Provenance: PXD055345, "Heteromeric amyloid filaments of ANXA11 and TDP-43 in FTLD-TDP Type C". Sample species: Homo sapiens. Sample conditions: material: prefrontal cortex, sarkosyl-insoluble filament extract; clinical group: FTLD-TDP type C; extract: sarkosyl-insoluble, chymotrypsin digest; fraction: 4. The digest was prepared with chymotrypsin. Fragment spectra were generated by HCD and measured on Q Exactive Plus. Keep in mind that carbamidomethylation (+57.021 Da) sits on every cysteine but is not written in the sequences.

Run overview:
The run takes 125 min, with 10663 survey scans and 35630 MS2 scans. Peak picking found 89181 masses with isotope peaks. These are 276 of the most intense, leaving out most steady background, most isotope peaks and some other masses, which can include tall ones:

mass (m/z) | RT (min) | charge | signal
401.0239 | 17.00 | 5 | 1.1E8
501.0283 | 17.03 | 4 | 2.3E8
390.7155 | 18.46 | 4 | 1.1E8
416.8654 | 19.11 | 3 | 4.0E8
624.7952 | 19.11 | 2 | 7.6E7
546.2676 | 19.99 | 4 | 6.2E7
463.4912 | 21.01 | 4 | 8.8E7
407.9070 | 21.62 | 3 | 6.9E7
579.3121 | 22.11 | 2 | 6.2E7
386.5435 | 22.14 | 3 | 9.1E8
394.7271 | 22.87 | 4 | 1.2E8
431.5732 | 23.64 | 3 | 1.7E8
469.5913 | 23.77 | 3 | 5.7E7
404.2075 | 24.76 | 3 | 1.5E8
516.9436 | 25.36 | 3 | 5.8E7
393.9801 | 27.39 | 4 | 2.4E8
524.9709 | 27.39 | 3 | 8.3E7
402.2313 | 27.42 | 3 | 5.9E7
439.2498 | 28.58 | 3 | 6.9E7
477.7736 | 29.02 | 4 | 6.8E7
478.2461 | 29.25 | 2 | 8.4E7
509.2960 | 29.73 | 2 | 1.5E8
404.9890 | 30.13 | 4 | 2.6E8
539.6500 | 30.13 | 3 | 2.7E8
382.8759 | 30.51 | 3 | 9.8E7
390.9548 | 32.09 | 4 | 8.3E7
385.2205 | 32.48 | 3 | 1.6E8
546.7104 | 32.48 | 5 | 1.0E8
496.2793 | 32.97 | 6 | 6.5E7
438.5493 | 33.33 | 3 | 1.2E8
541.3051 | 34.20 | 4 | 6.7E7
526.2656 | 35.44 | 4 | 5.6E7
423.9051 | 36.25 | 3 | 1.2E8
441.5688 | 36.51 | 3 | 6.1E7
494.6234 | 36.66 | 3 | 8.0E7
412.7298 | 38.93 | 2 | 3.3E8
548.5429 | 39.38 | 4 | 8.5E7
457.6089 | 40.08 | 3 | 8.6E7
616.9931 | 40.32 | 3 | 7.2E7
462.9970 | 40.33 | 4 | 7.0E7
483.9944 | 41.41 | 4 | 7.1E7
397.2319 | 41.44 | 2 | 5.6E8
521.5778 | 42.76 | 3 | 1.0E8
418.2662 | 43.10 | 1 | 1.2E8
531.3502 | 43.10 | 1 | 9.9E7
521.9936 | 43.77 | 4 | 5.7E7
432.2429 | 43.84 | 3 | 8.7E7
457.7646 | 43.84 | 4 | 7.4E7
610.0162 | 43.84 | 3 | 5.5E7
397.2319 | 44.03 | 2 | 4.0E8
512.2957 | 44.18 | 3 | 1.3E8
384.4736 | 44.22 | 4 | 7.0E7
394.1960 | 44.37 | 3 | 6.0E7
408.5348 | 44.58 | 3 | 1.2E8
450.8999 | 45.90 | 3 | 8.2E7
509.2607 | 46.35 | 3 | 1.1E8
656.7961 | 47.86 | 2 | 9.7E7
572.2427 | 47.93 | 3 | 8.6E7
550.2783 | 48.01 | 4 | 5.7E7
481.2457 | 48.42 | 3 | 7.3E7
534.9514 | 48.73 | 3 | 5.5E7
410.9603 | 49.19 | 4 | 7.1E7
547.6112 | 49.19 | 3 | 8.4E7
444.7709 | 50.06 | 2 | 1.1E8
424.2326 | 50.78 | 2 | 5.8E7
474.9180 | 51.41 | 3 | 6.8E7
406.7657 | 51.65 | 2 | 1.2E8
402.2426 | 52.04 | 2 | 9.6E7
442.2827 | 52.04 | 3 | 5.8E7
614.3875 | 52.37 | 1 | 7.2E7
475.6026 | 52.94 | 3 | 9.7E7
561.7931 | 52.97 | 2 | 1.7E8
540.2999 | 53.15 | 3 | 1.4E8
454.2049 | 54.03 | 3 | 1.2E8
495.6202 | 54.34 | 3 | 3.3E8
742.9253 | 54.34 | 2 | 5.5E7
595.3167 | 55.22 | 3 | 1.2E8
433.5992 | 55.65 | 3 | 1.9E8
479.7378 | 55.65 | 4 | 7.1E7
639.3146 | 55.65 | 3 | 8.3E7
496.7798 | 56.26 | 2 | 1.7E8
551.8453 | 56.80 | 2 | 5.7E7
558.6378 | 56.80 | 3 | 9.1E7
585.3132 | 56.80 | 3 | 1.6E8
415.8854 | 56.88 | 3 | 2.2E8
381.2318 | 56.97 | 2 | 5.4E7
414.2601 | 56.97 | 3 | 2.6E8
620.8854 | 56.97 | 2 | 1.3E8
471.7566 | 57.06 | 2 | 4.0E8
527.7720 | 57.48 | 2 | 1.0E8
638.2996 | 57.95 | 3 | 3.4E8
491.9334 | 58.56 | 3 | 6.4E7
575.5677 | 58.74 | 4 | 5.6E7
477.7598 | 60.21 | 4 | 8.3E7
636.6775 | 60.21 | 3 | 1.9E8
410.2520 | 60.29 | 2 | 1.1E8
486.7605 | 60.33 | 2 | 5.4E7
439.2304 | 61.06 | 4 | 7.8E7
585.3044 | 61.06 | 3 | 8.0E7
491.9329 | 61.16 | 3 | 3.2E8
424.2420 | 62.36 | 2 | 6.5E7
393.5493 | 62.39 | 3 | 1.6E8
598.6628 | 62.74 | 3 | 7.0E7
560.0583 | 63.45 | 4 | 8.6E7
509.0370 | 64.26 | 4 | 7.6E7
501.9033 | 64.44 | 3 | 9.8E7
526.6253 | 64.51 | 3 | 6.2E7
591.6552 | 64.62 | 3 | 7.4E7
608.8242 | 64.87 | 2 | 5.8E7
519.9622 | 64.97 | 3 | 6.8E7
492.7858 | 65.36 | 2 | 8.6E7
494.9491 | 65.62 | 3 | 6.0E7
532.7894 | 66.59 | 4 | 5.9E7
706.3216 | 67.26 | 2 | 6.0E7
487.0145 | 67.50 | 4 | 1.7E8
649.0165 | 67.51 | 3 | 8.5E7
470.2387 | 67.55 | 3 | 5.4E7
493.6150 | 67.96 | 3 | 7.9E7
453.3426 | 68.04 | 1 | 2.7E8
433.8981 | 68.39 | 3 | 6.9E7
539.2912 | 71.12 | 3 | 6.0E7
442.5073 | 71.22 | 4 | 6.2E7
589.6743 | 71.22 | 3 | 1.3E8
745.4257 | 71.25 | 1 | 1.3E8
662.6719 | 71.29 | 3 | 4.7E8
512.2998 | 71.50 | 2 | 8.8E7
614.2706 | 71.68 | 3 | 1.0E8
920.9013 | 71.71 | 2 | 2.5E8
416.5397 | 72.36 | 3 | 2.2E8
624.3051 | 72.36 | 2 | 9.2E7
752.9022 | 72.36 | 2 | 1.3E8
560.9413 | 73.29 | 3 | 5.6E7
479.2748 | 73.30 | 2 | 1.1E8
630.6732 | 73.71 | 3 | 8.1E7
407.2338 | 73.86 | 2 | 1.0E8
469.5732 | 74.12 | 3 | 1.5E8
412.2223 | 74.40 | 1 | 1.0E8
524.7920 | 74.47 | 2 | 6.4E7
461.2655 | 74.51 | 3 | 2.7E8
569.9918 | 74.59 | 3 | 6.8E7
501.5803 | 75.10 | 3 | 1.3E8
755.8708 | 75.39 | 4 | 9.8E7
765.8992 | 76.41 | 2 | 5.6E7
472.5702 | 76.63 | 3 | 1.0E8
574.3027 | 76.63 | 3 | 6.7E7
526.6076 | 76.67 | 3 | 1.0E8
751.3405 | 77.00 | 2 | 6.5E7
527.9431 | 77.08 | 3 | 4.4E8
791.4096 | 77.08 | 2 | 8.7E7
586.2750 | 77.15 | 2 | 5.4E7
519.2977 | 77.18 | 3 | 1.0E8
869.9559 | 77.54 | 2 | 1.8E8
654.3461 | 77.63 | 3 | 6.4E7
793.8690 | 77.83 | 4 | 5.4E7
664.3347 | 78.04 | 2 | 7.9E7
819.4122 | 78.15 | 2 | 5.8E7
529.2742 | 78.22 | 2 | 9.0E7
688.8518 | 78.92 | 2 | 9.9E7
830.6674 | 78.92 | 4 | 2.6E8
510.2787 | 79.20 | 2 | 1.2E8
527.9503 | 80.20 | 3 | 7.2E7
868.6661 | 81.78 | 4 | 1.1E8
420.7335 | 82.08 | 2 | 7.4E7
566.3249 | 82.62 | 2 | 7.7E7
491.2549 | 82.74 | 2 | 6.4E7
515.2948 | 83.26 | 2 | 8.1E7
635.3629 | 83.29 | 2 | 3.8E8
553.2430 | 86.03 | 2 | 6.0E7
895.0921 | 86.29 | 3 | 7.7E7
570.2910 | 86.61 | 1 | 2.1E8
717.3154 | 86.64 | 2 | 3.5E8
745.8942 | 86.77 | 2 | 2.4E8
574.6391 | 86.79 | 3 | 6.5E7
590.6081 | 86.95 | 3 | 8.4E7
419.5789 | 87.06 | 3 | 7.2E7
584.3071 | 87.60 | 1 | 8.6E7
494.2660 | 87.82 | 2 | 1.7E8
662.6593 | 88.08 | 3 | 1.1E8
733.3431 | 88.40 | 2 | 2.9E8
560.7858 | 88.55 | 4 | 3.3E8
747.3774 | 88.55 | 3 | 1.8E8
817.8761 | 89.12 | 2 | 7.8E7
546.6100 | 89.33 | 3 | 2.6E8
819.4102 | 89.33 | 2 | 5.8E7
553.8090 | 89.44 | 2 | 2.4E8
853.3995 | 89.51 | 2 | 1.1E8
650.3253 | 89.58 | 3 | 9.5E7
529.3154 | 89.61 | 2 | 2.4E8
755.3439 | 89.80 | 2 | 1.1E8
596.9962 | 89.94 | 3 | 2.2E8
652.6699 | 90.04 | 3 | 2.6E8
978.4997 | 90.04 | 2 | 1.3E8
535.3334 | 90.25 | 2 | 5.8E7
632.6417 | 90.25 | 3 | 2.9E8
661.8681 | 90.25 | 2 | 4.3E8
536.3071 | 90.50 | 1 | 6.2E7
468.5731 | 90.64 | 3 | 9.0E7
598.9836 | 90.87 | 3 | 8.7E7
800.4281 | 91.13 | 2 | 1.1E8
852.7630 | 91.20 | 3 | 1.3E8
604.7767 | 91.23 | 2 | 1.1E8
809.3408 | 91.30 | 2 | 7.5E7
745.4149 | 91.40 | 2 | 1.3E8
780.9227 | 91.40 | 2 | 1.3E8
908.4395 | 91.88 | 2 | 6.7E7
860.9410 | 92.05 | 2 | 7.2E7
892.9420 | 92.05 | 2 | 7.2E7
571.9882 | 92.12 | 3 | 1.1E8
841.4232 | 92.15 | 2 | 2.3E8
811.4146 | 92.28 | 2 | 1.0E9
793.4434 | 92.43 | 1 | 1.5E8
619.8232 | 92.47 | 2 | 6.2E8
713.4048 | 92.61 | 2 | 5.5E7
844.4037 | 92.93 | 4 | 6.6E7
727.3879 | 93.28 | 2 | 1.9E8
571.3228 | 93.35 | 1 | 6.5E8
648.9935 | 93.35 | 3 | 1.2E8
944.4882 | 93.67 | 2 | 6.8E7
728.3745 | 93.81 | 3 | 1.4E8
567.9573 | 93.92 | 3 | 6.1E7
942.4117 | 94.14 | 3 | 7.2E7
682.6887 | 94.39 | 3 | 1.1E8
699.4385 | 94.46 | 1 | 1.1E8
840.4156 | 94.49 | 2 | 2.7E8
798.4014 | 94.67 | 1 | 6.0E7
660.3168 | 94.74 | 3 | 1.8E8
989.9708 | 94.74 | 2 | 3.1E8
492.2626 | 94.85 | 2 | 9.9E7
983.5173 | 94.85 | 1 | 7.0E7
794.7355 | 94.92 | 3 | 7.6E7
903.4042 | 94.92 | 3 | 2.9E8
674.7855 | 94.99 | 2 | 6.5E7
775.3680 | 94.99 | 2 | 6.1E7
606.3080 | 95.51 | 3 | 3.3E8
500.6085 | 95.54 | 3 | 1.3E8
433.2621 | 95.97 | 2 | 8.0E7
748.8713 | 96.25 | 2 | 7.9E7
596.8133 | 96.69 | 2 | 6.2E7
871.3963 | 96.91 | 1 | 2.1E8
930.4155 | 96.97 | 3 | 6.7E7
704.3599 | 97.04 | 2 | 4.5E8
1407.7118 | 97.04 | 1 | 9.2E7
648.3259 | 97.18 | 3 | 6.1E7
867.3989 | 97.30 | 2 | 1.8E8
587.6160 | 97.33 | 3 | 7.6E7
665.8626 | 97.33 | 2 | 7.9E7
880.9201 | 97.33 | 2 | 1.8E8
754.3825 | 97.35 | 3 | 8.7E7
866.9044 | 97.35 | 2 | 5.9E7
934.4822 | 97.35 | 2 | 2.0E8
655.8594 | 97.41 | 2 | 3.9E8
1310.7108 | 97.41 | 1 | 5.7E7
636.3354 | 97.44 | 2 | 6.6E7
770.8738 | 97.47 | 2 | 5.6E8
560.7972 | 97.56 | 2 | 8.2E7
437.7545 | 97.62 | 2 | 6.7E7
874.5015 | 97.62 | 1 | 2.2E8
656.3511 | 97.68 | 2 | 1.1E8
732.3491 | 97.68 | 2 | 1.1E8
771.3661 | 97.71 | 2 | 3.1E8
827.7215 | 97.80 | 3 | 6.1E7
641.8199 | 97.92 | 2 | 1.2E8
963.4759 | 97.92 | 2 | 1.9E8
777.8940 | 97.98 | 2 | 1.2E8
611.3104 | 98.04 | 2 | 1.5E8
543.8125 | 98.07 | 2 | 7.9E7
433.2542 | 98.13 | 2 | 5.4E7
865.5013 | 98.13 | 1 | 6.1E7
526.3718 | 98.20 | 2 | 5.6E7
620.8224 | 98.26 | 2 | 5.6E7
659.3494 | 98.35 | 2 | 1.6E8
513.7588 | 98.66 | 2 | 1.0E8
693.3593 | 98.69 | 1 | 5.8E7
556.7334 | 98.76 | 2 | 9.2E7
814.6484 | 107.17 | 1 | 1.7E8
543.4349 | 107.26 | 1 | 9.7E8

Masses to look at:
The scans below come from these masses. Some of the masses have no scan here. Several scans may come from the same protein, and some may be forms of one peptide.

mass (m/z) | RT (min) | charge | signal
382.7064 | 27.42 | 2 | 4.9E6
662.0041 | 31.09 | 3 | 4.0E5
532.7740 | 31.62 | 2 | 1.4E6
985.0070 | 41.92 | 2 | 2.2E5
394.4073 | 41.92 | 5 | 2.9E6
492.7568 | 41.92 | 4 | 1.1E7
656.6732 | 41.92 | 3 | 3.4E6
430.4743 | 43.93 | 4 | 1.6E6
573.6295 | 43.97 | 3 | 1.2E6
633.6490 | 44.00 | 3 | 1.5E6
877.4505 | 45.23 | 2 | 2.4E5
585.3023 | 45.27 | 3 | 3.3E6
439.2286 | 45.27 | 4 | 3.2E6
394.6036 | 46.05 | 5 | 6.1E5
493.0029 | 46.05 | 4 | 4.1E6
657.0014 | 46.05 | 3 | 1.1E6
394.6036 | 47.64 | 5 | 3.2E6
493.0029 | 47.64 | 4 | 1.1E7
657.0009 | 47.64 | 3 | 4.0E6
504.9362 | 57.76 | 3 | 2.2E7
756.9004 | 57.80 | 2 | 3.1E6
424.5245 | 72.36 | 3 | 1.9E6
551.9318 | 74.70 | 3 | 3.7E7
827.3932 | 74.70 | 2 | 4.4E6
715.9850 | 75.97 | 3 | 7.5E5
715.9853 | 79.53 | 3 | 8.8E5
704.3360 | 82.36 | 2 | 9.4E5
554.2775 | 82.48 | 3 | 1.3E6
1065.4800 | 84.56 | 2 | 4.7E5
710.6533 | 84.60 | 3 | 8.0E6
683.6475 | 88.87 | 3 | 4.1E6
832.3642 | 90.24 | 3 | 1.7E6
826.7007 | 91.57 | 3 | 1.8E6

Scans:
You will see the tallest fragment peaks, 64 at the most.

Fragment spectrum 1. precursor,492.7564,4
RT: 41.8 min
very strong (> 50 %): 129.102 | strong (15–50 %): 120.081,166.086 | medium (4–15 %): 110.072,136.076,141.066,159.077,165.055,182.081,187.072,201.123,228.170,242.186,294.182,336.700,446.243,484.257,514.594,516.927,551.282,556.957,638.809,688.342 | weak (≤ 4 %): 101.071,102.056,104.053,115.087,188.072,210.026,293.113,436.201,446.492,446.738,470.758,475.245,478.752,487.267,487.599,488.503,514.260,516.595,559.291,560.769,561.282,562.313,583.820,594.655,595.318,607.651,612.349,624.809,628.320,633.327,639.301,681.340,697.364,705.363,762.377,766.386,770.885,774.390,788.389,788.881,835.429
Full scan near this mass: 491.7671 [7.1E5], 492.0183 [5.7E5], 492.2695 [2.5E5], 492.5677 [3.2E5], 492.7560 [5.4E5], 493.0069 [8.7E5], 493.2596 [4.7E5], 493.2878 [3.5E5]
Peptide: ADIKMENGKSKGCGVVKF
Confidence: 99%
Source protein: Heterogeneous nuclear ribonucleoprotein M (HNRNPM, P52272)
Peaks accounted for:
* 166.086 = y1 +F
* 294.182 = y2 +K
* 766.386 = y7
* 583.820 = y11++
* 705.363 = y13++ +EN
* 770.885 = y14++ +M
* 514.260 = y14+++
* 556.957 = y15+++ +K
* 594.655 = y16+++ +I
* 446.243 = y16++++
* 187.072 = b2 +AD
* 559.291 = b5 +IKM
* 788.389 = b15++
* 762.377 = y14-NH3++
* 159.077 = a2
* 488.503 = prec-NH3++++
* 102.056 = immonium E
* 104.053 = immonium M
* 120.081 = immonium F
* 446.492 = y16++++ iso1
* 514.594 = y14+++ iso1

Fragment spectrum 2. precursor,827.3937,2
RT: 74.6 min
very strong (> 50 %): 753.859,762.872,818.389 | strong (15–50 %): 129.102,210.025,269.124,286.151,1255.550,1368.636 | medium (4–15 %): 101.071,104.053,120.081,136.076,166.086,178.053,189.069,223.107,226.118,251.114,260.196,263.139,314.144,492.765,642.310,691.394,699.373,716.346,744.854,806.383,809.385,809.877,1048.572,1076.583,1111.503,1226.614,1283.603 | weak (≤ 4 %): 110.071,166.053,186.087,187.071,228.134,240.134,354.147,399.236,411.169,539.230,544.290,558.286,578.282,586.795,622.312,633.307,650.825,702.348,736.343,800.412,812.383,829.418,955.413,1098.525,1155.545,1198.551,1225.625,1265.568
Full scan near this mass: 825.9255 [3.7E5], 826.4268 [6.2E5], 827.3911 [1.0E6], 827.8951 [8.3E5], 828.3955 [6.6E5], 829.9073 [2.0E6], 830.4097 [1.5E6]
Peptide: ERIGSGVERMGAGMGF
Confidence: 99%
Source protein: Heterogeneous nuclear ribonucleoprotein M (HNRNPM, P52272)
Peaks accounted for:
* 166.086 = y1 +F
* 223.107 = y2 +G
* 354.147 = y3 +M
* 411.169 = y4 +G
* 539.230 = y6 +GA
* 955.413 = y9 +ERM
* 1111.503 = y11 +GV
* 1255.550 = y13 +GS
* 1368.636 = y14 +I
* 762.872 = y15++ +R
* 286.151 = b2 +ER
* 399.236 = b3 +I
* 699.373 = b7
* 492.765 = b9++ +ER
* 558.286 = b10++ +M
* 586.795 = b11++ +G
* 622.312 = b12++ +A
* 650.825 = b13++ +G
* 716.346 = b14++ +M
* 744.854 = b15++ +G
* 753.859 = y15-H2O++
* 269.124 = b2-NH3
* 1098.525 = b10-NH3
* 1155.545 = b11-NH3
* 578.282 = b11-NH3++
* 1283.603 = b13-NH3
* 642.310 = b13-NH3++
* 736.343 = b15-NH3++
* 818.389 = prec-H2O++
* 186.087 = int GAG
* 189.069 = int MG
* 104.053 = immonium M
* 120.081 = immonium F

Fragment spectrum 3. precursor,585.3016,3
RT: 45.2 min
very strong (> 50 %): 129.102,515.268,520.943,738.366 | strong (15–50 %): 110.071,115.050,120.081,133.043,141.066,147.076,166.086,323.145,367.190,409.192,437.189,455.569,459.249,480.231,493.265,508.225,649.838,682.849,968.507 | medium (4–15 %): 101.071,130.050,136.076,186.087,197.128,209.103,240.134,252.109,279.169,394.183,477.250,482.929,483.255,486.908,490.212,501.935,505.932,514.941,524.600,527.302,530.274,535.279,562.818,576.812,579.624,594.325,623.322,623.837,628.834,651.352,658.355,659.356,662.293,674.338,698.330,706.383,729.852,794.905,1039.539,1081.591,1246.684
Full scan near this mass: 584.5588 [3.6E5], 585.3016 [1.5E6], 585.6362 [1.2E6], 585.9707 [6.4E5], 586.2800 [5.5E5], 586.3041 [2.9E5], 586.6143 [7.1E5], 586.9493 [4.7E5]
Peptide: GGAGGHAPGVARKACQIF
Confidence: 99%
Source protein: Heterogeneous nuclear ribonucleoprotein M (HNRNPM, P52272)
Peaks accounted for:
* 166.086 = y1 +F
* 279.169 = y2 +I
* 623.837 = y11++
* 659.356 = y12++ +A
* 115.050 = b2 +GG
* 186.087 = b3 +A
* 437.189 = b6 +GGH
* 508.225 = b7 +A
* 662.293 = b9 +PG
* 594.325 = b14++
* 674.338 = b15++ +C
* 738.366 = b16++ +Q
* 794.905 = b17++ +I
* 490.212 = b7-H2O
* 729.852 = b16-NH3++
* 409.192 = a6
* 480.231 = a7
* 579.624 = prec-NH3+++
* 252.109 = int GGH
* 323.145 = int AGGH
* 101.071 = immonium Q
* 110.071 = immonium H
* 120.081 = immonium F
* 133.043 = immonium C(cam)

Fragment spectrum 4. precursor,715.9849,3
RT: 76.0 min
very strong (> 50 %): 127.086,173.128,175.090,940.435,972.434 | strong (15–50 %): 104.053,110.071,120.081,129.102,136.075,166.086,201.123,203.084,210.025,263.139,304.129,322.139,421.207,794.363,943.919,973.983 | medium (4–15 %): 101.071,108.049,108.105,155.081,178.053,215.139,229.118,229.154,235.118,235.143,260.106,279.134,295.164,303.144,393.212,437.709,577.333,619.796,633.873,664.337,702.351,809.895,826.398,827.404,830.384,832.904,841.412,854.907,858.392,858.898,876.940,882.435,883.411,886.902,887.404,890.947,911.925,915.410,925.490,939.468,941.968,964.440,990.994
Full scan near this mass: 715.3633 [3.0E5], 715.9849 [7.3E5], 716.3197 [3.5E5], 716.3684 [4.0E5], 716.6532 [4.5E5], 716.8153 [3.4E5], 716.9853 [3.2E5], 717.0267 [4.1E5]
Peptide: AMGGGGGASFDRAIEM[Oxidation]ERGNF
Confidence: 90%
Source protein: Heterogeneous nuclear ribonucleoprotein M (HNRNPM, P52272)
Peaks accounted for:
* 166.086 = y1 +F
* 619.796 = y10++
* 794.363 = y13++ +SFD
* 858.392 = y15++ +GA
* 886.902 = y16++ +G
* 915.410 = y17++ +G
* 943.919 = y18++ +G
* 972.434 = y19++ +G
* 203.084 = b2 +AM
* 260.106 = b3 +G
* 826.398 = y15-CH4SO++
* 854.907 = y16-CH4SO++
* 883.411 = y17-CH4SO++
* 911.925 = y18-CH4SO++
* 940.435 = y19-CH4SO++
* 175.090 = a2
* 104.053 = immonium M
* 120.081 = immonium F
* 858.898 = y15++ iso1
* 887.404 = y16++ iso1

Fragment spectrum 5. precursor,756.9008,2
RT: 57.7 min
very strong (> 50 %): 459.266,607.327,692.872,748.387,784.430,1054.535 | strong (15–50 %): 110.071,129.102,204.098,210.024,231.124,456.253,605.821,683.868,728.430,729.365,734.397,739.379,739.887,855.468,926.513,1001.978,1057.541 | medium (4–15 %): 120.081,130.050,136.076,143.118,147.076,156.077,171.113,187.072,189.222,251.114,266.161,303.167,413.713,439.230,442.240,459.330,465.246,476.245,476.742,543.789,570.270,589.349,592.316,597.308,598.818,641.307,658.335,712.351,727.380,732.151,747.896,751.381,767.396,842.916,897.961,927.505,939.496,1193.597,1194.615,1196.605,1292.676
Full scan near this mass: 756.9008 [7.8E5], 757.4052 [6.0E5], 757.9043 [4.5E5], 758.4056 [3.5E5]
Peptide: GLERMAAPIDRVGQ
Confidence: 99%
Source protein: Heterogeneous nuclear ribonucleoprotein M (HNRNPM, P52272)
Peaks accounted for:
* 147.076 = y1 +Q
* 204.098 = y2 +G
* 303.167 = y3 +V
* 459.266 = y4 +R
* 784.430 = y7 +PID
* 855.468 = y8 +A
* 926.513 = y9 +A
* 1057.541 = y10 +M
* 607.327 = y11++ +R
* 171.113 = b2 +GL
* 456.253 = b4 +ER
* 658.335 = b6 +MA
* 729.365 = b7 +A
* 413.713 = b8++ +P
* 939.496 = b9 +I
* 1054.535 = b10 +D
* 605.821 = b11++ +R
* 683.868 = b13++ +VG
* 130.050 = y1-NH3
* 187.072 = y2-NH3
* 442.240 = y4-NH3
* 767.396 = y7-NH3
* 1196.605 = y11-NH3
* 598.818 = y11-NH3++
* 439.230 = b4-NH3
* 570.270 = b5-NH3
* 641.307 = b6-NH3
* 712.351 = b7-NH3
* 1193.597 = b11-NH3
* 597.308 = b11-NH3++
* 1292.676 = b12-NH3
* 143.118 = a2
* 747.896 = prec-H2O++
* 748.387 = prec-NH3++

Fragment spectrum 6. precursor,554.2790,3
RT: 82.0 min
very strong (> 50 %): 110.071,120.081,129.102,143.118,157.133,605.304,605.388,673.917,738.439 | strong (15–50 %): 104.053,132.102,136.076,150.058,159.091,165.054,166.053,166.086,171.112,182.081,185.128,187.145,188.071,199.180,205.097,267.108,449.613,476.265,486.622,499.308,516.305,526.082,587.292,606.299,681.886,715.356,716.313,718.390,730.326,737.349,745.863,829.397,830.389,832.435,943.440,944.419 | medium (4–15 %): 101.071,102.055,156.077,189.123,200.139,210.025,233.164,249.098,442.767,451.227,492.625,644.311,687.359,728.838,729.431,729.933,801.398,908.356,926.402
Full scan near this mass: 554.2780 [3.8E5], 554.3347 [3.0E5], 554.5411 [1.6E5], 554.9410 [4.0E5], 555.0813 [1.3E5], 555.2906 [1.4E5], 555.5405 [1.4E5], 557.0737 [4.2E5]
Peptide: GLERMGANNLERMGL
Confidence: 99%
Source protein: Heterogeneous nuclear ribonucleoprotein M (HNRNPM, P52272)
Peaks accounted for:
* 132.102 = y1 +L
* 189.123 = y2 +G
* 476.265 = y4 +RM
* 605.304 = y5 +E
* 718.390 = y6 +L
* 832.435 = y7 +N
* 745.863 = y13++
* 171.112 = b2 +GL
* 587.292 = b5 +ERM
* 644.311 = b6 +G
* 715.356 = b7 +A
* 829.397 = b8 +N
* 943.440 = b9 +N
* 737.349 = y13-NH3++
* 143.118 = a2
* 687.359 = a7
* 801.398 = a8
* 102.055 = immonium E
* 104.053 = immonium M

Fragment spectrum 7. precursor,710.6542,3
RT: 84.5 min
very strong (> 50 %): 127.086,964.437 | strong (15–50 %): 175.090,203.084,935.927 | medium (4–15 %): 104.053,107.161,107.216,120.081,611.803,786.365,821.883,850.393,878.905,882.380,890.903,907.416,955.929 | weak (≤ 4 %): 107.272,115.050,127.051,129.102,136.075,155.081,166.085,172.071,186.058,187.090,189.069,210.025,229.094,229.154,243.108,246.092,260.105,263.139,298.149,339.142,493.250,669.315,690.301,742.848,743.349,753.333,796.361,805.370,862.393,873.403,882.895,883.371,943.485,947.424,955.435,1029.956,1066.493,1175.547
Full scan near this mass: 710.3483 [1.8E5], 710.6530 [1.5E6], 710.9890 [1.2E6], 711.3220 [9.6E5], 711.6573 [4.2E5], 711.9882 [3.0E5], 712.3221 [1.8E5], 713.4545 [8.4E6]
Compared with scan 4, this peptide measures about 15.99 Da lighter. Shared peaks include scan 4's b2, b3 and y1. Shifted by that mass, divided by the ion's charge: scan 4's y10++ to 611.803, y13++ to 786.365, y15++ to 850.393, y16++ to 878.905, y17++ to 907.416.
Peptide: AMGGGGGASFDRAIEMERGNF
Confidence: 99%
Source protein: Heterogeneous nuclear ribonucleoprotein M (HNRNPM, P52272)
Peaks accounted for:
* 166.085 = y1 +F
* 493.250 = y4 +RGN
* 753.333 = y6 +ME
* 882.380 = y7 +E
* 1066.493 = y9 +AI
* 611.803 = y10++ +R
* 669.315 = y11++ +D
* 742.848 = y12++ +F
* 786.365 = y13++ +S
* 821.883 = y14++ +A
* 850.393 = y15++ +G
* 878.905 = y16++ +G
* 907.416 = y17++ +G
* 935.927 = y18++ +G
* 964.437 = y19++ +G
* 1029.956 = y20++ +M
* 203.084 = b2 +AM
* 260.105 = b3 +G
* 955.435 = y19-H2O++
* 955.929 = y19-NH3++
* 175.090 = a2
* 115.050 = int GG
* 172.071 = int GN
* 189.069 = int MG
* 229.094 = int GGGG
* 243.108 = int GGGA
* 246.092 = int MGG
* 104.053 = immonium M
* 120.081 = immonium F
* 743.349 = y12++ iso1

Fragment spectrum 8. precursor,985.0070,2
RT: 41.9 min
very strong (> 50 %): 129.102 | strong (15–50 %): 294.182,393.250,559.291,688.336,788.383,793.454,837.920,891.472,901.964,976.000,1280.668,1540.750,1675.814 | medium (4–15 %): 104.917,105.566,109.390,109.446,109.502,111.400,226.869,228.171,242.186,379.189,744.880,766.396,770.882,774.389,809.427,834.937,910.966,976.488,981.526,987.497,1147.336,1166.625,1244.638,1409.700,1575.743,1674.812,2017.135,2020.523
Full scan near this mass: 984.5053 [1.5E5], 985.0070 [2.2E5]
Peptide: ADIKMENGKSKGCGVVKF selected as M+1
Confidence: 99%
Source protein: Heterogeneous nuclear ribonucleoprotein M (HNRNPM, P52272)
Peaks accounted for:
* 294.182 = y2 +KF
* 393.250 = y3 +V
* 766.396 = y7
* 981.526 = y9 +SK
* 1166.625 = y11 +GK
* 1280.668 = y12 +N
* 1409.700 = y13 +E
* 1540.750 = y14 +M
* 770.882 = y14++
* 834.937 = y15++ +K
* 891.472 = y16++ +I
* 559.291 = b5
* 688.336 = b6 +E
* 987.497 = b9 +NGK
* 1575.743 = b15
* 788.383 = b15++
* 1674.812 = b16 +V
* 837.920 = b16++
* 901.964 = b17++ +K
* 976.000 = prec-NH3++
* 228.171 = int VK
* 242.186 = int IK
* 1675.814 = b16 iso1

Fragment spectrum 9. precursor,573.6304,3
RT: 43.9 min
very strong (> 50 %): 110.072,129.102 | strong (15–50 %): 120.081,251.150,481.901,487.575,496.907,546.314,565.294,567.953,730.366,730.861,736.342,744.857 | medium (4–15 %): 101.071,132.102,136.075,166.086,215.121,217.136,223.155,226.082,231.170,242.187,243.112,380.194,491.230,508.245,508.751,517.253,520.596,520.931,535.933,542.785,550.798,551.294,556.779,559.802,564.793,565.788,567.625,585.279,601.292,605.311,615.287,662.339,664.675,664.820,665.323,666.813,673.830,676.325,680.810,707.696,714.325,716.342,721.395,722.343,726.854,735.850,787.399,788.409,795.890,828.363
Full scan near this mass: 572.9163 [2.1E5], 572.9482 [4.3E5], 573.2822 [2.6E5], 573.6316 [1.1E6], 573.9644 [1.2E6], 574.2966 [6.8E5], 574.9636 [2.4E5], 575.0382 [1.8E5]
Peptide: KMLKDKFNECGHVL
Confidence: 99%
Source protein: Heterogeneous nuclear ribonucleoprotein M (HNRNPM, P52272)
Peaks accounted for:
* 132.102 = y1 +L
* 231.170 = y2 +V
* 585.279 = y5 +CGH
* 714.325 = y6 +E
* 828.363 = y7 +N
* 673.830 = y11++
* 730.366 = y12++ +L
* 795.890 = y13++ +M
* 676.325 = b11++
* 744.857 = b12++ +H
* 664.820 = y11-H2O++
* 243.112 = b2-NH3
* 735.850 = b12-H2O++
* 736.342 = b12-NH3++
* 567.625 = prec-H2O+++
* 567.953 = prec-NH3+++
* 110.072 = immonium H
* 120.081 = immonium F
* 665.323 = y11-H2O++ iso1

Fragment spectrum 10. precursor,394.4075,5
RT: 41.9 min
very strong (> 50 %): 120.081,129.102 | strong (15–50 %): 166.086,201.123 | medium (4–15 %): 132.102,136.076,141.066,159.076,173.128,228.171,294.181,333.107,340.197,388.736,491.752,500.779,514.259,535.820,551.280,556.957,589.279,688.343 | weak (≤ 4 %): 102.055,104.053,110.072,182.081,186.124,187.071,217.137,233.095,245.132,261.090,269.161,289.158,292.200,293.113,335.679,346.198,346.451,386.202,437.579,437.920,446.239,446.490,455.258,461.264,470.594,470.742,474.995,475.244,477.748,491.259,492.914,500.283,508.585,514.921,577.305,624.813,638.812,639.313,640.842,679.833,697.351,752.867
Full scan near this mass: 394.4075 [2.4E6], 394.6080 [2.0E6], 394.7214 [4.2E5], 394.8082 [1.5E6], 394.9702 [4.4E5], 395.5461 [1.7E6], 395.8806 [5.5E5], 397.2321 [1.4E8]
Same neutral mass as scan 1, in a different charge state and at about the same time. Recurring here: that scan's b2, y1, y2, y14+++ and y15+++.
Peptide: ADIKMENGKSKGCGVVKF
Confidence: 90%
Source protein: Heterogeneous nuclear ribonucleoprotein M (HNRNPM, P52272)
Peaks accounted for:
* 166.086 = y1 +F
* 294.181 = y2 +K
* 491.259 = y9++
* 640.842 = y12++ +NGK
* 514.259 = y14+++ +ME
* 556.957 = y15+++ +K
* 187.071 = b2 +AD
* 159.076 = a2
* 102.055 = immonium E
* 104.053 = immonium M
* 120.081 = immonium F

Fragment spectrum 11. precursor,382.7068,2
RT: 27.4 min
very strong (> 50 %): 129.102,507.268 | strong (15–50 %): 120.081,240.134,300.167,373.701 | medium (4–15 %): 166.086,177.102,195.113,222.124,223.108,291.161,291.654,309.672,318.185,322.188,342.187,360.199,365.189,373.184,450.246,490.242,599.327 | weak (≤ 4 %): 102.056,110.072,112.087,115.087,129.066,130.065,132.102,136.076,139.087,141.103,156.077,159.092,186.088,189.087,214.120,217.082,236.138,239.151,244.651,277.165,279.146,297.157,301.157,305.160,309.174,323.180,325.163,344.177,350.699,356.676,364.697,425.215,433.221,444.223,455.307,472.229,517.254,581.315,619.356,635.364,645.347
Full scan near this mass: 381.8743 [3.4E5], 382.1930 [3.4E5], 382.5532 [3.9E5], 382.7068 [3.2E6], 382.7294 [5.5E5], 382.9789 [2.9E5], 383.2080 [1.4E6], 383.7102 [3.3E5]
Peptide: KEGRAGF
Confidence: 70%
Alternative assignments: KEGARGF (confidence 15%); EKGRAGF (confidence 5%)
Source protein: Protein CASC3 (CASC3, O15234), if the peptide is right
Fragments explained for the leading candidate:
* 166.086 = y1 +F
* 223.108 = y2 +G
* 450.246 = y4 +RA
* 507.268 = y5 +G
* 236.138 = b4++
* 599.327 = b6 +AG
* 300.167 = b6++
* 433.221 = y4-NH3
* 490.242 = y5-NH3
* 240.134 = b2-H2O
* 297.157 = b3-H2O
* 581.315 = b6-H2O
* 291.161 = b6-H2O++
* 291.654 = b6-NH3++
* 373.701 = prec-H2O++
* 129.066 = int AG
* 342.187 = int GRAG
* 102.056 = immonium E
* 112.087 = immonium R-NH3
* 120.081 = immonium F

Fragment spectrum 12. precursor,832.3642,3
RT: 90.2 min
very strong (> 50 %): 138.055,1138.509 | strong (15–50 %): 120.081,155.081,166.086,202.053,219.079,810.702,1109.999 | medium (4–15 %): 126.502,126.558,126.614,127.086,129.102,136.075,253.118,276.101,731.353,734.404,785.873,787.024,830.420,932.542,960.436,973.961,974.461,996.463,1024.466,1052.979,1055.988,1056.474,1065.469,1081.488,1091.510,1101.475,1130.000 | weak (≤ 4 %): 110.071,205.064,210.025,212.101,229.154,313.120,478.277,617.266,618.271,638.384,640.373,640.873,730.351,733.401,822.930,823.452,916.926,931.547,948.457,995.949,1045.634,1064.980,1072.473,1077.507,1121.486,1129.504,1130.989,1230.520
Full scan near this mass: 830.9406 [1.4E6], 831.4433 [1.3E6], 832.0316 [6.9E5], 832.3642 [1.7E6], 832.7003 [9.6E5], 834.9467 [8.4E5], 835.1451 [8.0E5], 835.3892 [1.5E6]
Peptide: AM[Oxidation]GGGGGASFDRAIEMERGNFGGSF selected as M+1
Confidence: 99%
Source protein: Heterogeneous nuclear ribonucleoprotein M (HNRNPM, P52272)
Peaks accounted for:
* 166.086 = y1 +F
* 253.118 = y2 +S
* 1101.475 = y10
* 1230.520 = y11 +E
* 785.873 = y14++ +RAI
* 916.926 = y16++ +FD
* 960.436 = y17++ +S
* 995.949 = y18++ +A
* 1024.466 = y19++ +G
* 1052.979 = y20++ +G
* 1081.488 = y21++ +G
* 1109.999 = y22++ +G
* 1138.509 = y23++ +G
* 219.079 = b2 +AM[Oxidation]
* 276.101 = b3 +G
* 1121.486 = b23++
* 1072.473 = y21-H2O++
* 1129.504 = y23-H2O++
* 1130.000 = y23-NH3++
* 155.081 = b2-CH4SO
* 212.101 = b3-CH4SO
* 810.702 = prec-CH4SO+++
* 205.064 = int M[Oxidation]G
* 120.081 = immonium F

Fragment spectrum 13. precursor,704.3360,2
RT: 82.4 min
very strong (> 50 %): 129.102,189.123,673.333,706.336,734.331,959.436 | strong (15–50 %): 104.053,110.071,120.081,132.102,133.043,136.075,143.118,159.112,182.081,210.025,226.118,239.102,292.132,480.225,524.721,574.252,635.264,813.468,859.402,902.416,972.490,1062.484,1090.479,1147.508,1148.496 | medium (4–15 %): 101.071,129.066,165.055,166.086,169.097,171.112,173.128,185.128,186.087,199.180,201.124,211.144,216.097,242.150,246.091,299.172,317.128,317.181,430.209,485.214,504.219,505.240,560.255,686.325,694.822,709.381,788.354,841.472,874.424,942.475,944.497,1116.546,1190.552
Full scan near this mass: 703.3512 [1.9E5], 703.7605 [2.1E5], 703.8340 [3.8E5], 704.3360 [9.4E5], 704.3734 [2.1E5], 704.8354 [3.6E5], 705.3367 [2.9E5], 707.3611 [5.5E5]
Peptide: SMERMVPAGMGAGL selected as M+1
Confidence: 99%
Source protein: Heterogeneous nuclear ribonucleoprotein M (HNRNPM, P52272)
Peaks accounted for:
* 132.102 = y1 +L
* 189.123 = y2 +G
* 317.181 = y4 +GA
* 505.240 = y6 +GM
* 673.333 = y8 +PA
* 504.219 = b4
* 635.264 = b5 +M
* 734.331 = b6 +V
* 902.416 = b8 +PA
* 959.436 = b9 +G
* 480.225 = b9++
* 1090.479 = b10 +M
* 1147.508 = b11 +G
* 574.252 = b11++
* 171.112 = y2-H2O
* 242.150 = y3-H2O
* 299.172 = y4-H2O
* 706.336 = a6
* 874.424 = a8
* 1062.484 = a10
* 694.822 = prec-H2O++
* 186.087 = int GAG
* 226.118 = int PAG
* 246.091 = int GMG
* 317.128 = int AGMG
* 485.214 = int PAGMGA
* 104.053 = immonium M

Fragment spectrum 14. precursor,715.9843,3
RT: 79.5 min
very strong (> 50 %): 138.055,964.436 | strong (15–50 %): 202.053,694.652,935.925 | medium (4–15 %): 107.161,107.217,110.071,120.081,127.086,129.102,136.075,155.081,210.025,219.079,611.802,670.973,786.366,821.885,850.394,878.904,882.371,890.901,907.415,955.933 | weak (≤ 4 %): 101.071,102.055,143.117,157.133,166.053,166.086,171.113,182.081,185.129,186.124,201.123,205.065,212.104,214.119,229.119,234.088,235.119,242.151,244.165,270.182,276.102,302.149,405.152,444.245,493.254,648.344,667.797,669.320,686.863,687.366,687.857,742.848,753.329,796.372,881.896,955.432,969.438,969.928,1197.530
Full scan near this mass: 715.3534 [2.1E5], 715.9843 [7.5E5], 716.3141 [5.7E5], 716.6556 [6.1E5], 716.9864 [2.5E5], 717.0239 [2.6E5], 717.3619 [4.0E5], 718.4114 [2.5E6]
Compared with scan 7, the neutral mass is about 15.99 Da heavier. Shared peaks include that scan's y12++, y13++, y14++, y15++, y16++, y17++, y18++ and y19++. Moved by the same mass: scan 7's b2 to 219.079, b3 to 276.102.
Peptide: AM[Oxidation]GGGGGASFDRAIEMERGNF
Confidence: 99%
Source protein: Heterogeneous nuclear ribonucleoprotein M (HNRNPM, P52272)
Peaks accounted for:
* 166.086 = y1 +F
* 493.254 = y4 +RGN
* 753.329 = y6 +ME
* 882.371 = y7 +E
* 611.802 = y10++ +RAI
* 669.320 = y11++ +D
* 742.848 = y12++ +F
* 786.366 = y13++ +S
* 821.885 = y14++ +A
* 850.394 = y15++ +G
* 878.904 = y16++ +G
* 907.415 = y17++ +G
* 935.925 = y18++ +G
* 964.436 = y19++ +G
* 219.079 = b2 +AM[Oxidation]
* 276.102 = b3 +G
* 955.432 = y19-H2O++
* 955.933 = y19-NH3++
* 155.081 = b2-CH4SO
* 212.104 = b3-CH4SO
* 694.652 = prec-CH4SO+++
* 157.133 = int AI-CO
* 185.129 = int AI
* 205.065 = int M[Oxidation]G
* 102.055 = immonium E
* 120.081 = immonium F

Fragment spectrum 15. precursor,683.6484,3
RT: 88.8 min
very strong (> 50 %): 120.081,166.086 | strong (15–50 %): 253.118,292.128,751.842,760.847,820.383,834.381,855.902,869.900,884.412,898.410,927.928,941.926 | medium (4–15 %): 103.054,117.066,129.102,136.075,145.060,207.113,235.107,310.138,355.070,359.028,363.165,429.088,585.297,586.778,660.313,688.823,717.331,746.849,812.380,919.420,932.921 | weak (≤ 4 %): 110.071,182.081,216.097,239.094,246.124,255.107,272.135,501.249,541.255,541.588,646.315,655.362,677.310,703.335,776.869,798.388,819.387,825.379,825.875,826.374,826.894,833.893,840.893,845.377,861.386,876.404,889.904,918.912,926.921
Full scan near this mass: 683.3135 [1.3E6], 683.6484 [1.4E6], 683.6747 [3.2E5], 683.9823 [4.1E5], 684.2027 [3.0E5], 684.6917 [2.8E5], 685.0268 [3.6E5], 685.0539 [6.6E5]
Peptide: DRAIEMERGNFGGSFAGSF selected as M+1
Confidence: 99%
Source protein: Heterogeneous nuclear ribonucleoprotein M (HNRNPM, P52272)
Peaks accounted for:
* 166.086 = y1 +F
* 253.118 = y2 +S
* 310.138 = y3 +G
* 272.135 = b2 +DR
* 585.297 = b5 +AIE
* 845.377 = b7 +ME
* 501.249 = b8++ +R
* 586.778 = b10++ +GN
* 660.313 = b11++ +F
* 688.823 = b12++ +G
* 717.331 = b13++ +G
* 760.847 = b14++ +S
* 834.381 = b15++ +F
* 869.900 = b16++ +A
* 898.410 = b17++ +G
* 941.926 = b18++ +S
* 235.107 = y2-H2O
* 292.128 = y3-H2O
* 363.165 = y4-H2O
* 255.107 = b2-NH3
* 751.842 = b14-H2O++
* 825.379 = b15-H2O++
* 825.875 = b15-NH3++
* 861.386 = b16-NH3++
* 889.904 = b17-NH3++
* 932.921 = b18-H2O++
* 677.310 = prec-H2O+++
* 117.066 = int GS-CO
* 145.060 = int GS
* 216.097 = int AGS
* 120.081 = immonium F
* 826.374 = b15-NH3++ iso1

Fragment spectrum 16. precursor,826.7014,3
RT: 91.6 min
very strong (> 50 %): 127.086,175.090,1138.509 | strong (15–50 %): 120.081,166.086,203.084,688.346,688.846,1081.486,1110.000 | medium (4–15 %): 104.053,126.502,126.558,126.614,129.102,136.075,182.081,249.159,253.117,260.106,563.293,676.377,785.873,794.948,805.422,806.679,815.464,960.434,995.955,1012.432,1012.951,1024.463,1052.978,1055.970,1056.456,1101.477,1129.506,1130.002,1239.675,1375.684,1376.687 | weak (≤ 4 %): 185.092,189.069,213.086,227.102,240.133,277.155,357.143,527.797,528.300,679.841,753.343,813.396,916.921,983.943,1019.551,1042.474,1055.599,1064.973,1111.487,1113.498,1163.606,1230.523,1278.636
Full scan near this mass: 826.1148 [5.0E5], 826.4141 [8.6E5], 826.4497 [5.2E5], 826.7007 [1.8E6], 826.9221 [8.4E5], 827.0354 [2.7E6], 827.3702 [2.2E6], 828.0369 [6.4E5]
Compared with scan 7, the neutral mass is about 348.14 Da heavier. The peaks in common include scan 7's b2, b3 and y1. Shifted by that mass, divided by the ion's charge: that scan's y6 to 1101.477 (y10 here), y7 to 1230.523 (y11 here), y10++ to 785.873 (y14++ here), y12++ to 916.921 (y16++ here), y13++ to 960.434 (y17++ here).
Peptide: AMGGGGGASFDRAIEMERGNFGGSF
Confidence: 99%
Source protein: Heterogeneous nuclear ribonucleoprotein M (HNRNPM, P52272)
Peaks accounted for:
* 166.086 = y1 +F
* 253.117 = y2 +S
* 1101.477 = y10
* 1230.523 = y11 +E
* 785.873 = y14++ +RAI
* 916.921 = y16++ +FD
* 960.434 = y17++ +S
* 995.955 = y18++ +A
* 1024.463 = y19++ +G
* 1052.978 = y20++ +G
* 1081.486 = y21++ +G
* 1110.000 = y22++ +G
* 1138.509 = y23++ +G
* 203.084 = b2 +AM
* 260.106 = b3 +G
* 1113.498 = b23++
* 1129.506 = y23-H2O++
* 1130.002 = y23-NH3++
* 175.090 = a2
* 189.069 = int MG
* 104.053 = immonium M
* 120.081 = immonium F
Further peaks fit a co-eluting peptide: YLPDGSTIEIGPSRF [z=2] - b2 277.155, y5 563.293, y6 676.377, y7 805.422, y9 1019.551, y11 1163.606, y12 1278.636, y13 1375.684

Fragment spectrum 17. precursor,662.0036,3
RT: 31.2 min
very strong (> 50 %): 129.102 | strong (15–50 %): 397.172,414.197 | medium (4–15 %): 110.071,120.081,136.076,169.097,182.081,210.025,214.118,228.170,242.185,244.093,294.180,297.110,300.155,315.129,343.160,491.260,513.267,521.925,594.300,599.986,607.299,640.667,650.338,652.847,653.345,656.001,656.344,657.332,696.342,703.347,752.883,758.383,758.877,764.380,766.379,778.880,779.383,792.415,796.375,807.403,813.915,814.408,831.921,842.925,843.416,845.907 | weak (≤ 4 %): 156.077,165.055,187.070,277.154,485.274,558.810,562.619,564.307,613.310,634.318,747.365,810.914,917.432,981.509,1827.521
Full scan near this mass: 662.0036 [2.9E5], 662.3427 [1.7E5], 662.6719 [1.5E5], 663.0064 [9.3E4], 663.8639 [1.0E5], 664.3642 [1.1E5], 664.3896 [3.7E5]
Compared with scan 10, this peptide measures about 15.99 Da heavier. Recurring here: scan 10's b2, y2 and y9++.
Peptide: ADIKM[Oxidation]ENGKSKGCGVVKF
Confidence: 90%
Source protein: Heterogeneous nuclear ribonucleoprotein M (HNRNPM, P52272)
Peaks accounted for:
* 294.180 = y2 +KF
* 766.379 = y7
* 981.509 = y9 +SK
* 491.260 = y9++
* 778.880 = y14++
* 842.925 = y15++ +K
* 187.070 = b2 +AD
* 300.155 = b3 +I
* 796.375 = b15++
* 845.907 = b16++ +V
* 277.154 = y2-NH3
* 696.342 = y13-H2O++
* 640.667 = prec-CH4SO+++
* 656.001 = prec-H2O+++
* 120.081 = immonium F
* 779.383 = y14++ iso1

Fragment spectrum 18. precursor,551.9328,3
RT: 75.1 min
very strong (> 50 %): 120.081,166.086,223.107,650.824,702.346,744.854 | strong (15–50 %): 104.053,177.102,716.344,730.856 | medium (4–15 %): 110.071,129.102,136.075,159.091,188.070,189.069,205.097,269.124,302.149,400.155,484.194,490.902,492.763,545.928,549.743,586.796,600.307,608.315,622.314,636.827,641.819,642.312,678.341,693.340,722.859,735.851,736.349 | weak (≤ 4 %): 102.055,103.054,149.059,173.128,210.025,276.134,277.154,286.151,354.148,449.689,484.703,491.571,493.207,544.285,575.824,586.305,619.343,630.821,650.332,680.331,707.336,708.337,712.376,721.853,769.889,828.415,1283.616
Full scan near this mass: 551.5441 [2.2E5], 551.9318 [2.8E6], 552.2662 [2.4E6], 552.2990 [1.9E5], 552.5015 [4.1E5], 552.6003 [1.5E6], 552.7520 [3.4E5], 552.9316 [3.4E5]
The same neutral mass as scan 2, in a different charge state. Shared peaks include that scan's b11++, b12++, b13++, b14++, b15++, y1, y2 and y3.
Peptide: ERIGSGVERMGAGMGF
Confidence: 99%
Source protein: Heterogeneous nuclear ribonucleoprotein M (HNRNPM, P52272)
Peaks accounted for:
* 166.086 = y1 +F
* 223.107 = y2 +G
* 354.148 = y3 +M
* 286.151 = b2 +ER
* 600.307 = b6
* 828.415 = b8 +VE
* 492.763 = b9++ +R
* 586.796 = b11++ +MG
* 622.314 = b12++ +A
* 650.824 = b13++ +G
* 716.344 = b14++ +M
* 744.854 = b15++ +G
* 205.097 = y2-H2O
* 269.124 = b2-NH3
* 1283.616 = b13-NH3
* 641.819 = b13-H2O++
* 642.312 = b13-NH3++
* 707.336 = b14-H2O++
* 735.851 = b15-H2O++
* 102.055 = a1
* 545.928 = prec-H2O+++
* 189.069 = int MG
* 104.053 = immonium M
* 120.081 = immonium F
* 736.349 = b15-H2O++ iso1

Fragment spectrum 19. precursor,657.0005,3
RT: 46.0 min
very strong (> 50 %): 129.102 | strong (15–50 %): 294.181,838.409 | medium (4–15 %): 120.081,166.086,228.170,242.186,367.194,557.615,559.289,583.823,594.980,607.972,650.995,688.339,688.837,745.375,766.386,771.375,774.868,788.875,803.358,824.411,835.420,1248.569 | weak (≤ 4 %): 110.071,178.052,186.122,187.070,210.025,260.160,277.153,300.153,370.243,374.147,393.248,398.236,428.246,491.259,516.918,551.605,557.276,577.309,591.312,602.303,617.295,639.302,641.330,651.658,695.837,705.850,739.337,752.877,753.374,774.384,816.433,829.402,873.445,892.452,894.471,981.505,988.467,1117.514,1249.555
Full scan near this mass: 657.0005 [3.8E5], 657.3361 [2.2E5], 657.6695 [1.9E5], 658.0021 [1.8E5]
Relative to scan 10, the neutral mass is about 0.98 Da heavier. Shared peaks include that scan's b2, y1, y2 and y9++. Shifted by that mass, divided by the ion's charge: that scan's y12++ to 641.330.
Peptide: ADIKMEN[Deamidated]GKSKGCGVVKF
Confidence: 99%
Source protein: Heterogeneous nuclear ribonucleoprotein M (HNRNPM, P52272)
Peaks accounted for:
* 166.086 = y1 +F
* 294.181 = y2 +K
* 393.248 = y3 +V
* 766.386 = y7
* 894.471 = y8 +K
* 981.505 = y9 +S
* 491.259 = y9++
* 583.823 = y11++ +GK
* 641.330 = y12++ +N[Deamidated]
* 705.850 = y13++ +E
* 771.375 = y14++ +M
* 835.420 = y15++ +K
* 594.980 = y16+++ +I
* 187.070 = b2 +AD
* 300.153 = b3 +I
* 428.246 = b4 +K
* 559.289 = b5 +M
* 688.339 = b6 +E
* 803.358 = b7 +N[Deamidated]
* 988.467 = b9 +GK
* 602.303 = b11++ +SK
* 739.337 = b14++ +GCG
* 788.875 = b15++ +V
* 838.409 = b16++ +V
* 277.153 = y2-NH3
* 829.402 = b16-H2O++
* 650.995 = prec-H2O+++
* 186.122 = int GK
* 228.170 = int VK
* 242.186 = int IK
* 374.147 = int GCGV
* 120.081 = immonium F

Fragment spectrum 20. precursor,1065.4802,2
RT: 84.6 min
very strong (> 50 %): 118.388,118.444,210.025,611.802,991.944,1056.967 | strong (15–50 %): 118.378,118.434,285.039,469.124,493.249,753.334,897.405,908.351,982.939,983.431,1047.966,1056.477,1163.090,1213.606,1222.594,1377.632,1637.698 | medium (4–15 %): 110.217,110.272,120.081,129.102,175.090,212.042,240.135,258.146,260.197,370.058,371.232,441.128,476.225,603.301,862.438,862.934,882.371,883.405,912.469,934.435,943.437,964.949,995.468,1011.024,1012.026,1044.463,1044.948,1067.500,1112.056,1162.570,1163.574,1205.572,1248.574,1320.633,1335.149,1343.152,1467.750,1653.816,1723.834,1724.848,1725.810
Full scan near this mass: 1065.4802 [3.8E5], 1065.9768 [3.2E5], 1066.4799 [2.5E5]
The same neutral mass as scan 7, at another charge and at about the same time. Shared peaks include that scan's y4, y6, y7 and y10++.
Peptide: AMGGGGGASFDRAIEMERGNF
Confidence: 90%
Source protein: Heterogeneous nuclear ribonucleoprotein M (HNRNPM, P52272)
Peaks accounted for:
* 493.249 = y4
* 753.334 = y6 +ME
* 882.371 = y7 +E
* 995.468 = y8 +I
* 1222.594 = y10 +RA
* 611.802 = y10++
* 908.351 = b11
* 1248.574 = b14 +RAI
* 1377.632 = b15 +E
* 1637.698 = b17 +ME
* 897.405 = b18++ +R
* 982.939 = b20++ +GN
* 476.225 = y4-NH3
* 1205.572 = y10-NH3
* 175.090 = a2
* 1056.477 = prec-H2O++
* 1056.967 = prec-NH3++
* 120.081 = immonium F

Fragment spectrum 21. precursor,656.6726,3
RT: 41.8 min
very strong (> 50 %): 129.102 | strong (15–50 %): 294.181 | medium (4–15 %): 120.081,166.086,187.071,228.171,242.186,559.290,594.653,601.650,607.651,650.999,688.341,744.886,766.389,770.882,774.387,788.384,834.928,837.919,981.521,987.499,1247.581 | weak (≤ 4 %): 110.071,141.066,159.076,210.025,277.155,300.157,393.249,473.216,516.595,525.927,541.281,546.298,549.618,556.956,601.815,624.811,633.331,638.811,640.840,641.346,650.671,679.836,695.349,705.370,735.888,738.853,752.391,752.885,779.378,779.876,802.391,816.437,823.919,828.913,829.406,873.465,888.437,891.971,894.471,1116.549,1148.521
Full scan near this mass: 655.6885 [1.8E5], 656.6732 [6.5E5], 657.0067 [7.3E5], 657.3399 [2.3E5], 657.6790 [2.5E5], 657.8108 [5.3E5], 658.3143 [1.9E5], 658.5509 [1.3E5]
Same neutral mass as scan 1, in a different charge state and at about the same time. Recurring here: scan 1's b15++, y1, y2, y7, y13++, y14++, y15+++ and y16+++.
Peptide: ADIKMENGKSKGCGVVKF
Confidence: 99%
Source protein: Heterogeneous nuclear ribonucleoprotein M (HNRNPM, P52272)
Peaks accounted for:
* 166.086 = y1 +F
* 294.181 = y2 +K
* 393.249 = y3 +V
* 766.389 = y7
* 894.471 = y8 +K
* 981.521 = y9 +S
* 640.840 = y12++ +NGK
* 705.370 = y13++ +E
* 770.882 = y14++ +M
* 834.928 = y15++ +K
* 556.956 = y15+++
* 594.653 = y16+++ +I
* 187.071 = b2 +AD
* 300.157 = b3 +I
* 559.290 = b5 +KM
* 688.341 = b6 +E
* 802.391 = b7 +N
* 987.499 = b9 +GK
* 601.815 = b11++ +SK
* 738.853 = b14++ +GCG
* 788.384 = b15++ +V
* 837.919 = b16++ +V
* 277.155 = y2-NH3
* 546.298 = y10-H2O++
* 541.281 = b5-H2O
* 779.378 = b15-H2O++
* 779.876 = b15-NH3++
* 828.913 = b16-H2O++
* 829.406 = b16-NH3++
* 159.076 = a2
* 774.387 = a7
* 650.671 = prec-H2O+++
* 650.999 = prec-NH3+++
* 228.171 = int VK
* 242.186 = int IK
* 120.081 = immonium F
* 641.346 = y12++ iso1

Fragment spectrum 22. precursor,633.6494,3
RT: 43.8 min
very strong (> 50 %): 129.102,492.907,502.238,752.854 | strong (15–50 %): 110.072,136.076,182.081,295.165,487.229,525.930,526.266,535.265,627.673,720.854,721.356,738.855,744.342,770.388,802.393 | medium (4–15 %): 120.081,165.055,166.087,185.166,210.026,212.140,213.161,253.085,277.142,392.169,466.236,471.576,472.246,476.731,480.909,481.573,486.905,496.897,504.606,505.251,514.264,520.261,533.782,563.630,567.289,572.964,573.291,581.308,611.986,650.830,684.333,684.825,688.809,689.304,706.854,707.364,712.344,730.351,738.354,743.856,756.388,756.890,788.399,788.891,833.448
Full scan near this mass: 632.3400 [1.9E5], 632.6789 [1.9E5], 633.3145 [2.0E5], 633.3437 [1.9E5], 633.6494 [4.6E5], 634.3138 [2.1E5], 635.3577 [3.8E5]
Peptide: KM[Oxidation]LKDKFNECGHVLY selected as M+1
Confidence: 90%
Source protein: Heterogeneous nuclear ribonucleoprotein M (HNRNPM, P52272)
Peaks accounted for:
* 182.081 = y1 +Y
* 295.165 = y2 +L
* 752.854 = b12++
* 802.393 = b13++ +V
* 212.140 = b2-CH4SO
* 567.289 = b9-NH3++
* 743.856 = b12-H2O++
* 744.342 = b12-NH3++
* 611.986 = prec-CH4SO+++
* 110.072 = immonium H
* 120.081 = immonium F
* 136.076 = immonium Y

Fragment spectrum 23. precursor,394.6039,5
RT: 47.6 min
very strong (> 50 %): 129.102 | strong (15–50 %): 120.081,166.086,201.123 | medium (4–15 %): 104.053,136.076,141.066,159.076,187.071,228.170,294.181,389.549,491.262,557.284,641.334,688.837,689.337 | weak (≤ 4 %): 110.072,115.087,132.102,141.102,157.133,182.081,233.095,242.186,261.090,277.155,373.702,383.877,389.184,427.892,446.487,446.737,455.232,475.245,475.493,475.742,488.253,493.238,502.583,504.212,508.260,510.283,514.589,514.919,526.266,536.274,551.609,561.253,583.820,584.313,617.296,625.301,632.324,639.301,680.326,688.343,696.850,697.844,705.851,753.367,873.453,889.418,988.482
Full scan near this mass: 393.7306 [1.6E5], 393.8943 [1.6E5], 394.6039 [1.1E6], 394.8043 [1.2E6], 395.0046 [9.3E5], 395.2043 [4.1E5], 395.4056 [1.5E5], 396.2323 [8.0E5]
Same neutral mass as scan 19, in a different charge state, but 2 min later. Recurring here: scan 19's b2, b9, y1, y2, y9++, y11++, y12++ and y13++.
Peptide: ADIKMEN[Deamidated]GKSKGCGVVKF
Confidence: 95%
Source protein: Heterogeneous nuclear ribonucleoprotein M (HNRNPM, P52272)
Peaks accounted for:
* 166.086 = y1 +F
* 294.181 = y2 +K
* 491.262 = y9++
* 583.820 = y11++ +GK
* 389.549 = y11+++
* 641.334 = y12++ +N[Deamidated]
* 427.892 = y12+++
* 705.851 = y13++ +E
* 514.589 = y14+++ +M
* 557.284 = y15+++ +K
* 187.071 = b2 +AD
* 988.482 = b9
* 277.155 = y2-NH3
* 632.324 = y12-H2O++
* 696.850 = y13-H2O++
* 159.076 = a2
* 389.184 = int KME
* 488.253 = int DIKM
* 504.212 = int KMEN[Deamidated]
* 104.053 = immonium M
* 120.081 = immonium F
* 514.919 = y14+++ iso1

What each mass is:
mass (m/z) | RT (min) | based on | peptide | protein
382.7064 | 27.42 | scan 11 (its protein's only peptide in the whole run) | KEGRAGF (uncertain) | CASC3, if the peptide is right (rests on one peptide)
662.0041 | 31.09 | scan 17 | ADIKM[Oxidation]ENGKSKGCGVVKF | HNRNPM
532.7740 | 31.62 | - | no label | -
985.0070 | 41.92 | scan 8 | ADIKMENGKSKGCGVVKF selected as M+1 | HNRNPM
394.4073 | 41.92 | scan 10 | ADIKMENGKSKGCGVVKF | HNRNPM
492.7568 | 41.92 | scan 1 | ADIKMENGKSKGCGVVKF | HNRNPM
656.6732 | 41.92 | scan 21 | ADIKMENGKSKGCGVVKF | HNRNPM
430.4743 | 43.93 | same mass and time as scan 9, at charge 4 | KMLKDKFNECGHVL | HNRNPM
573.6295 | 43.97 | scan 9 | KMLKDKFNECGHVL | HNRNPM
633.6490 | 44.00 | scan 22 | KM[Oxidation]LKDKFNECGHVLY selected as M+1 | HNRNPM
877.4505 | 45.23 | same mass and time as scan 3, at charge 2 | GGAGGHAPGVARKACQIF | HNRNPM
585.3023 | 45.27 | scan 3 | GGAGGHAPGVARKACQIF | HNRNPM
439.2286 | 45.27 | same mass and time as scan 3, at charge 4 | GGAGGHAPGVARKACQIF | HNRNPM
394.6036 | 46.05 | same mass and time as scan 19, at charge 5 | ADIKMEN[Deamidated]GKSKGCGVVKF | HNRNPM
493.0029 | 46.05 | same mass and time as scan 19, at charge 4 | ADIKMEN[Deamidated]GKSKGCGVVKF | HNRNPM
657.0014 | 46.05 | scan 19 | ADIKMEN[Deamidated]GKSKGCGVVKF | HNRNPM
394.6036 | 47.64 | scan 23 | ADIKMEN[Deamidated]GKSKGCGVVKF | HNRNPM
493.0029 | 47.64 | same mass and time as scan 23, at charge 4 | ADIKMEN[Deamidated]GKSKGCGVVKF | HNRNPM
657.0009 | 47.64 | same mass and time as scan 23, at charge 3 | ADIKMEN[Deamidated]GKSKGCGVVKF | HNRNPM
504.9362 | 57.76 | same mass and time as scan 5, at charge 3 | GLERMAAPIDRVGQ | HNRNPM
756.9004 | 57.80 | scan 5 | GLERMAAPIDRVGQ | HNRNPM
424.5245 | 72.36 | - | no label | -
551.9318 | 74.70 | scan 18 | ERIGSGVERMGAGMGF | HNRNPM
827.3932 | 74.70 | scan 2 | ERIGSGVERMGAGMGF | HNRNPM
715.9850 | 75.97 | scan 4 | AMGGGGGASFDRAIEM[Oxidation]ERGNF | HNRNPM
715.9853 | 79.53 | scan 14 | AM[Oxidation]GGGGGASFDRAIEMERGNF | HNRNPM
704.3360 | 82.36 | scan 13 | SMERMVPAGMGAGL selected as M+1 | HNRNPM
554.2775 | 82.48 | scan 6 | GLERMGANNLERMGL | HNRNPM
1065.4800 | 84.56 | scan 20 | AMGGGGGASFDRAIEMERGNF | HNRNPM
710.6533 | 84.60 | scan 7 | AMGGGGGASFDRAIEMERGNF | HNRNPM
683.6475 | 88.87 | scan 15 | DRAIEMERGNFGGSFAGSF selected as M+1 | HNRNPM
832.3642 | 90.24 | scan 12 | AM[Oxidation]GGGGGASFDRAIEMERGNFGGSF selected as M+1 | HNRNPM
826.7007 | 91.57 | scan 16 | AMGGGGGASFDRAIEMERGNFGGSF | HNRNPM

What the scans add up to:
- Scans 1, 2, 3, 4, 5, 6, 7, 8, 9, 10, 12, 13, 14, 15, 16, 17, 18, 19, 20, 21, 22 and 23: 11 peptides of Heterogeneous nuclear ribonucleoprotein M (HNRNPM, P52272). These scans cover residues 477-506, 528-541, 554-568, 610-656 and 667-699 of its 730 residues.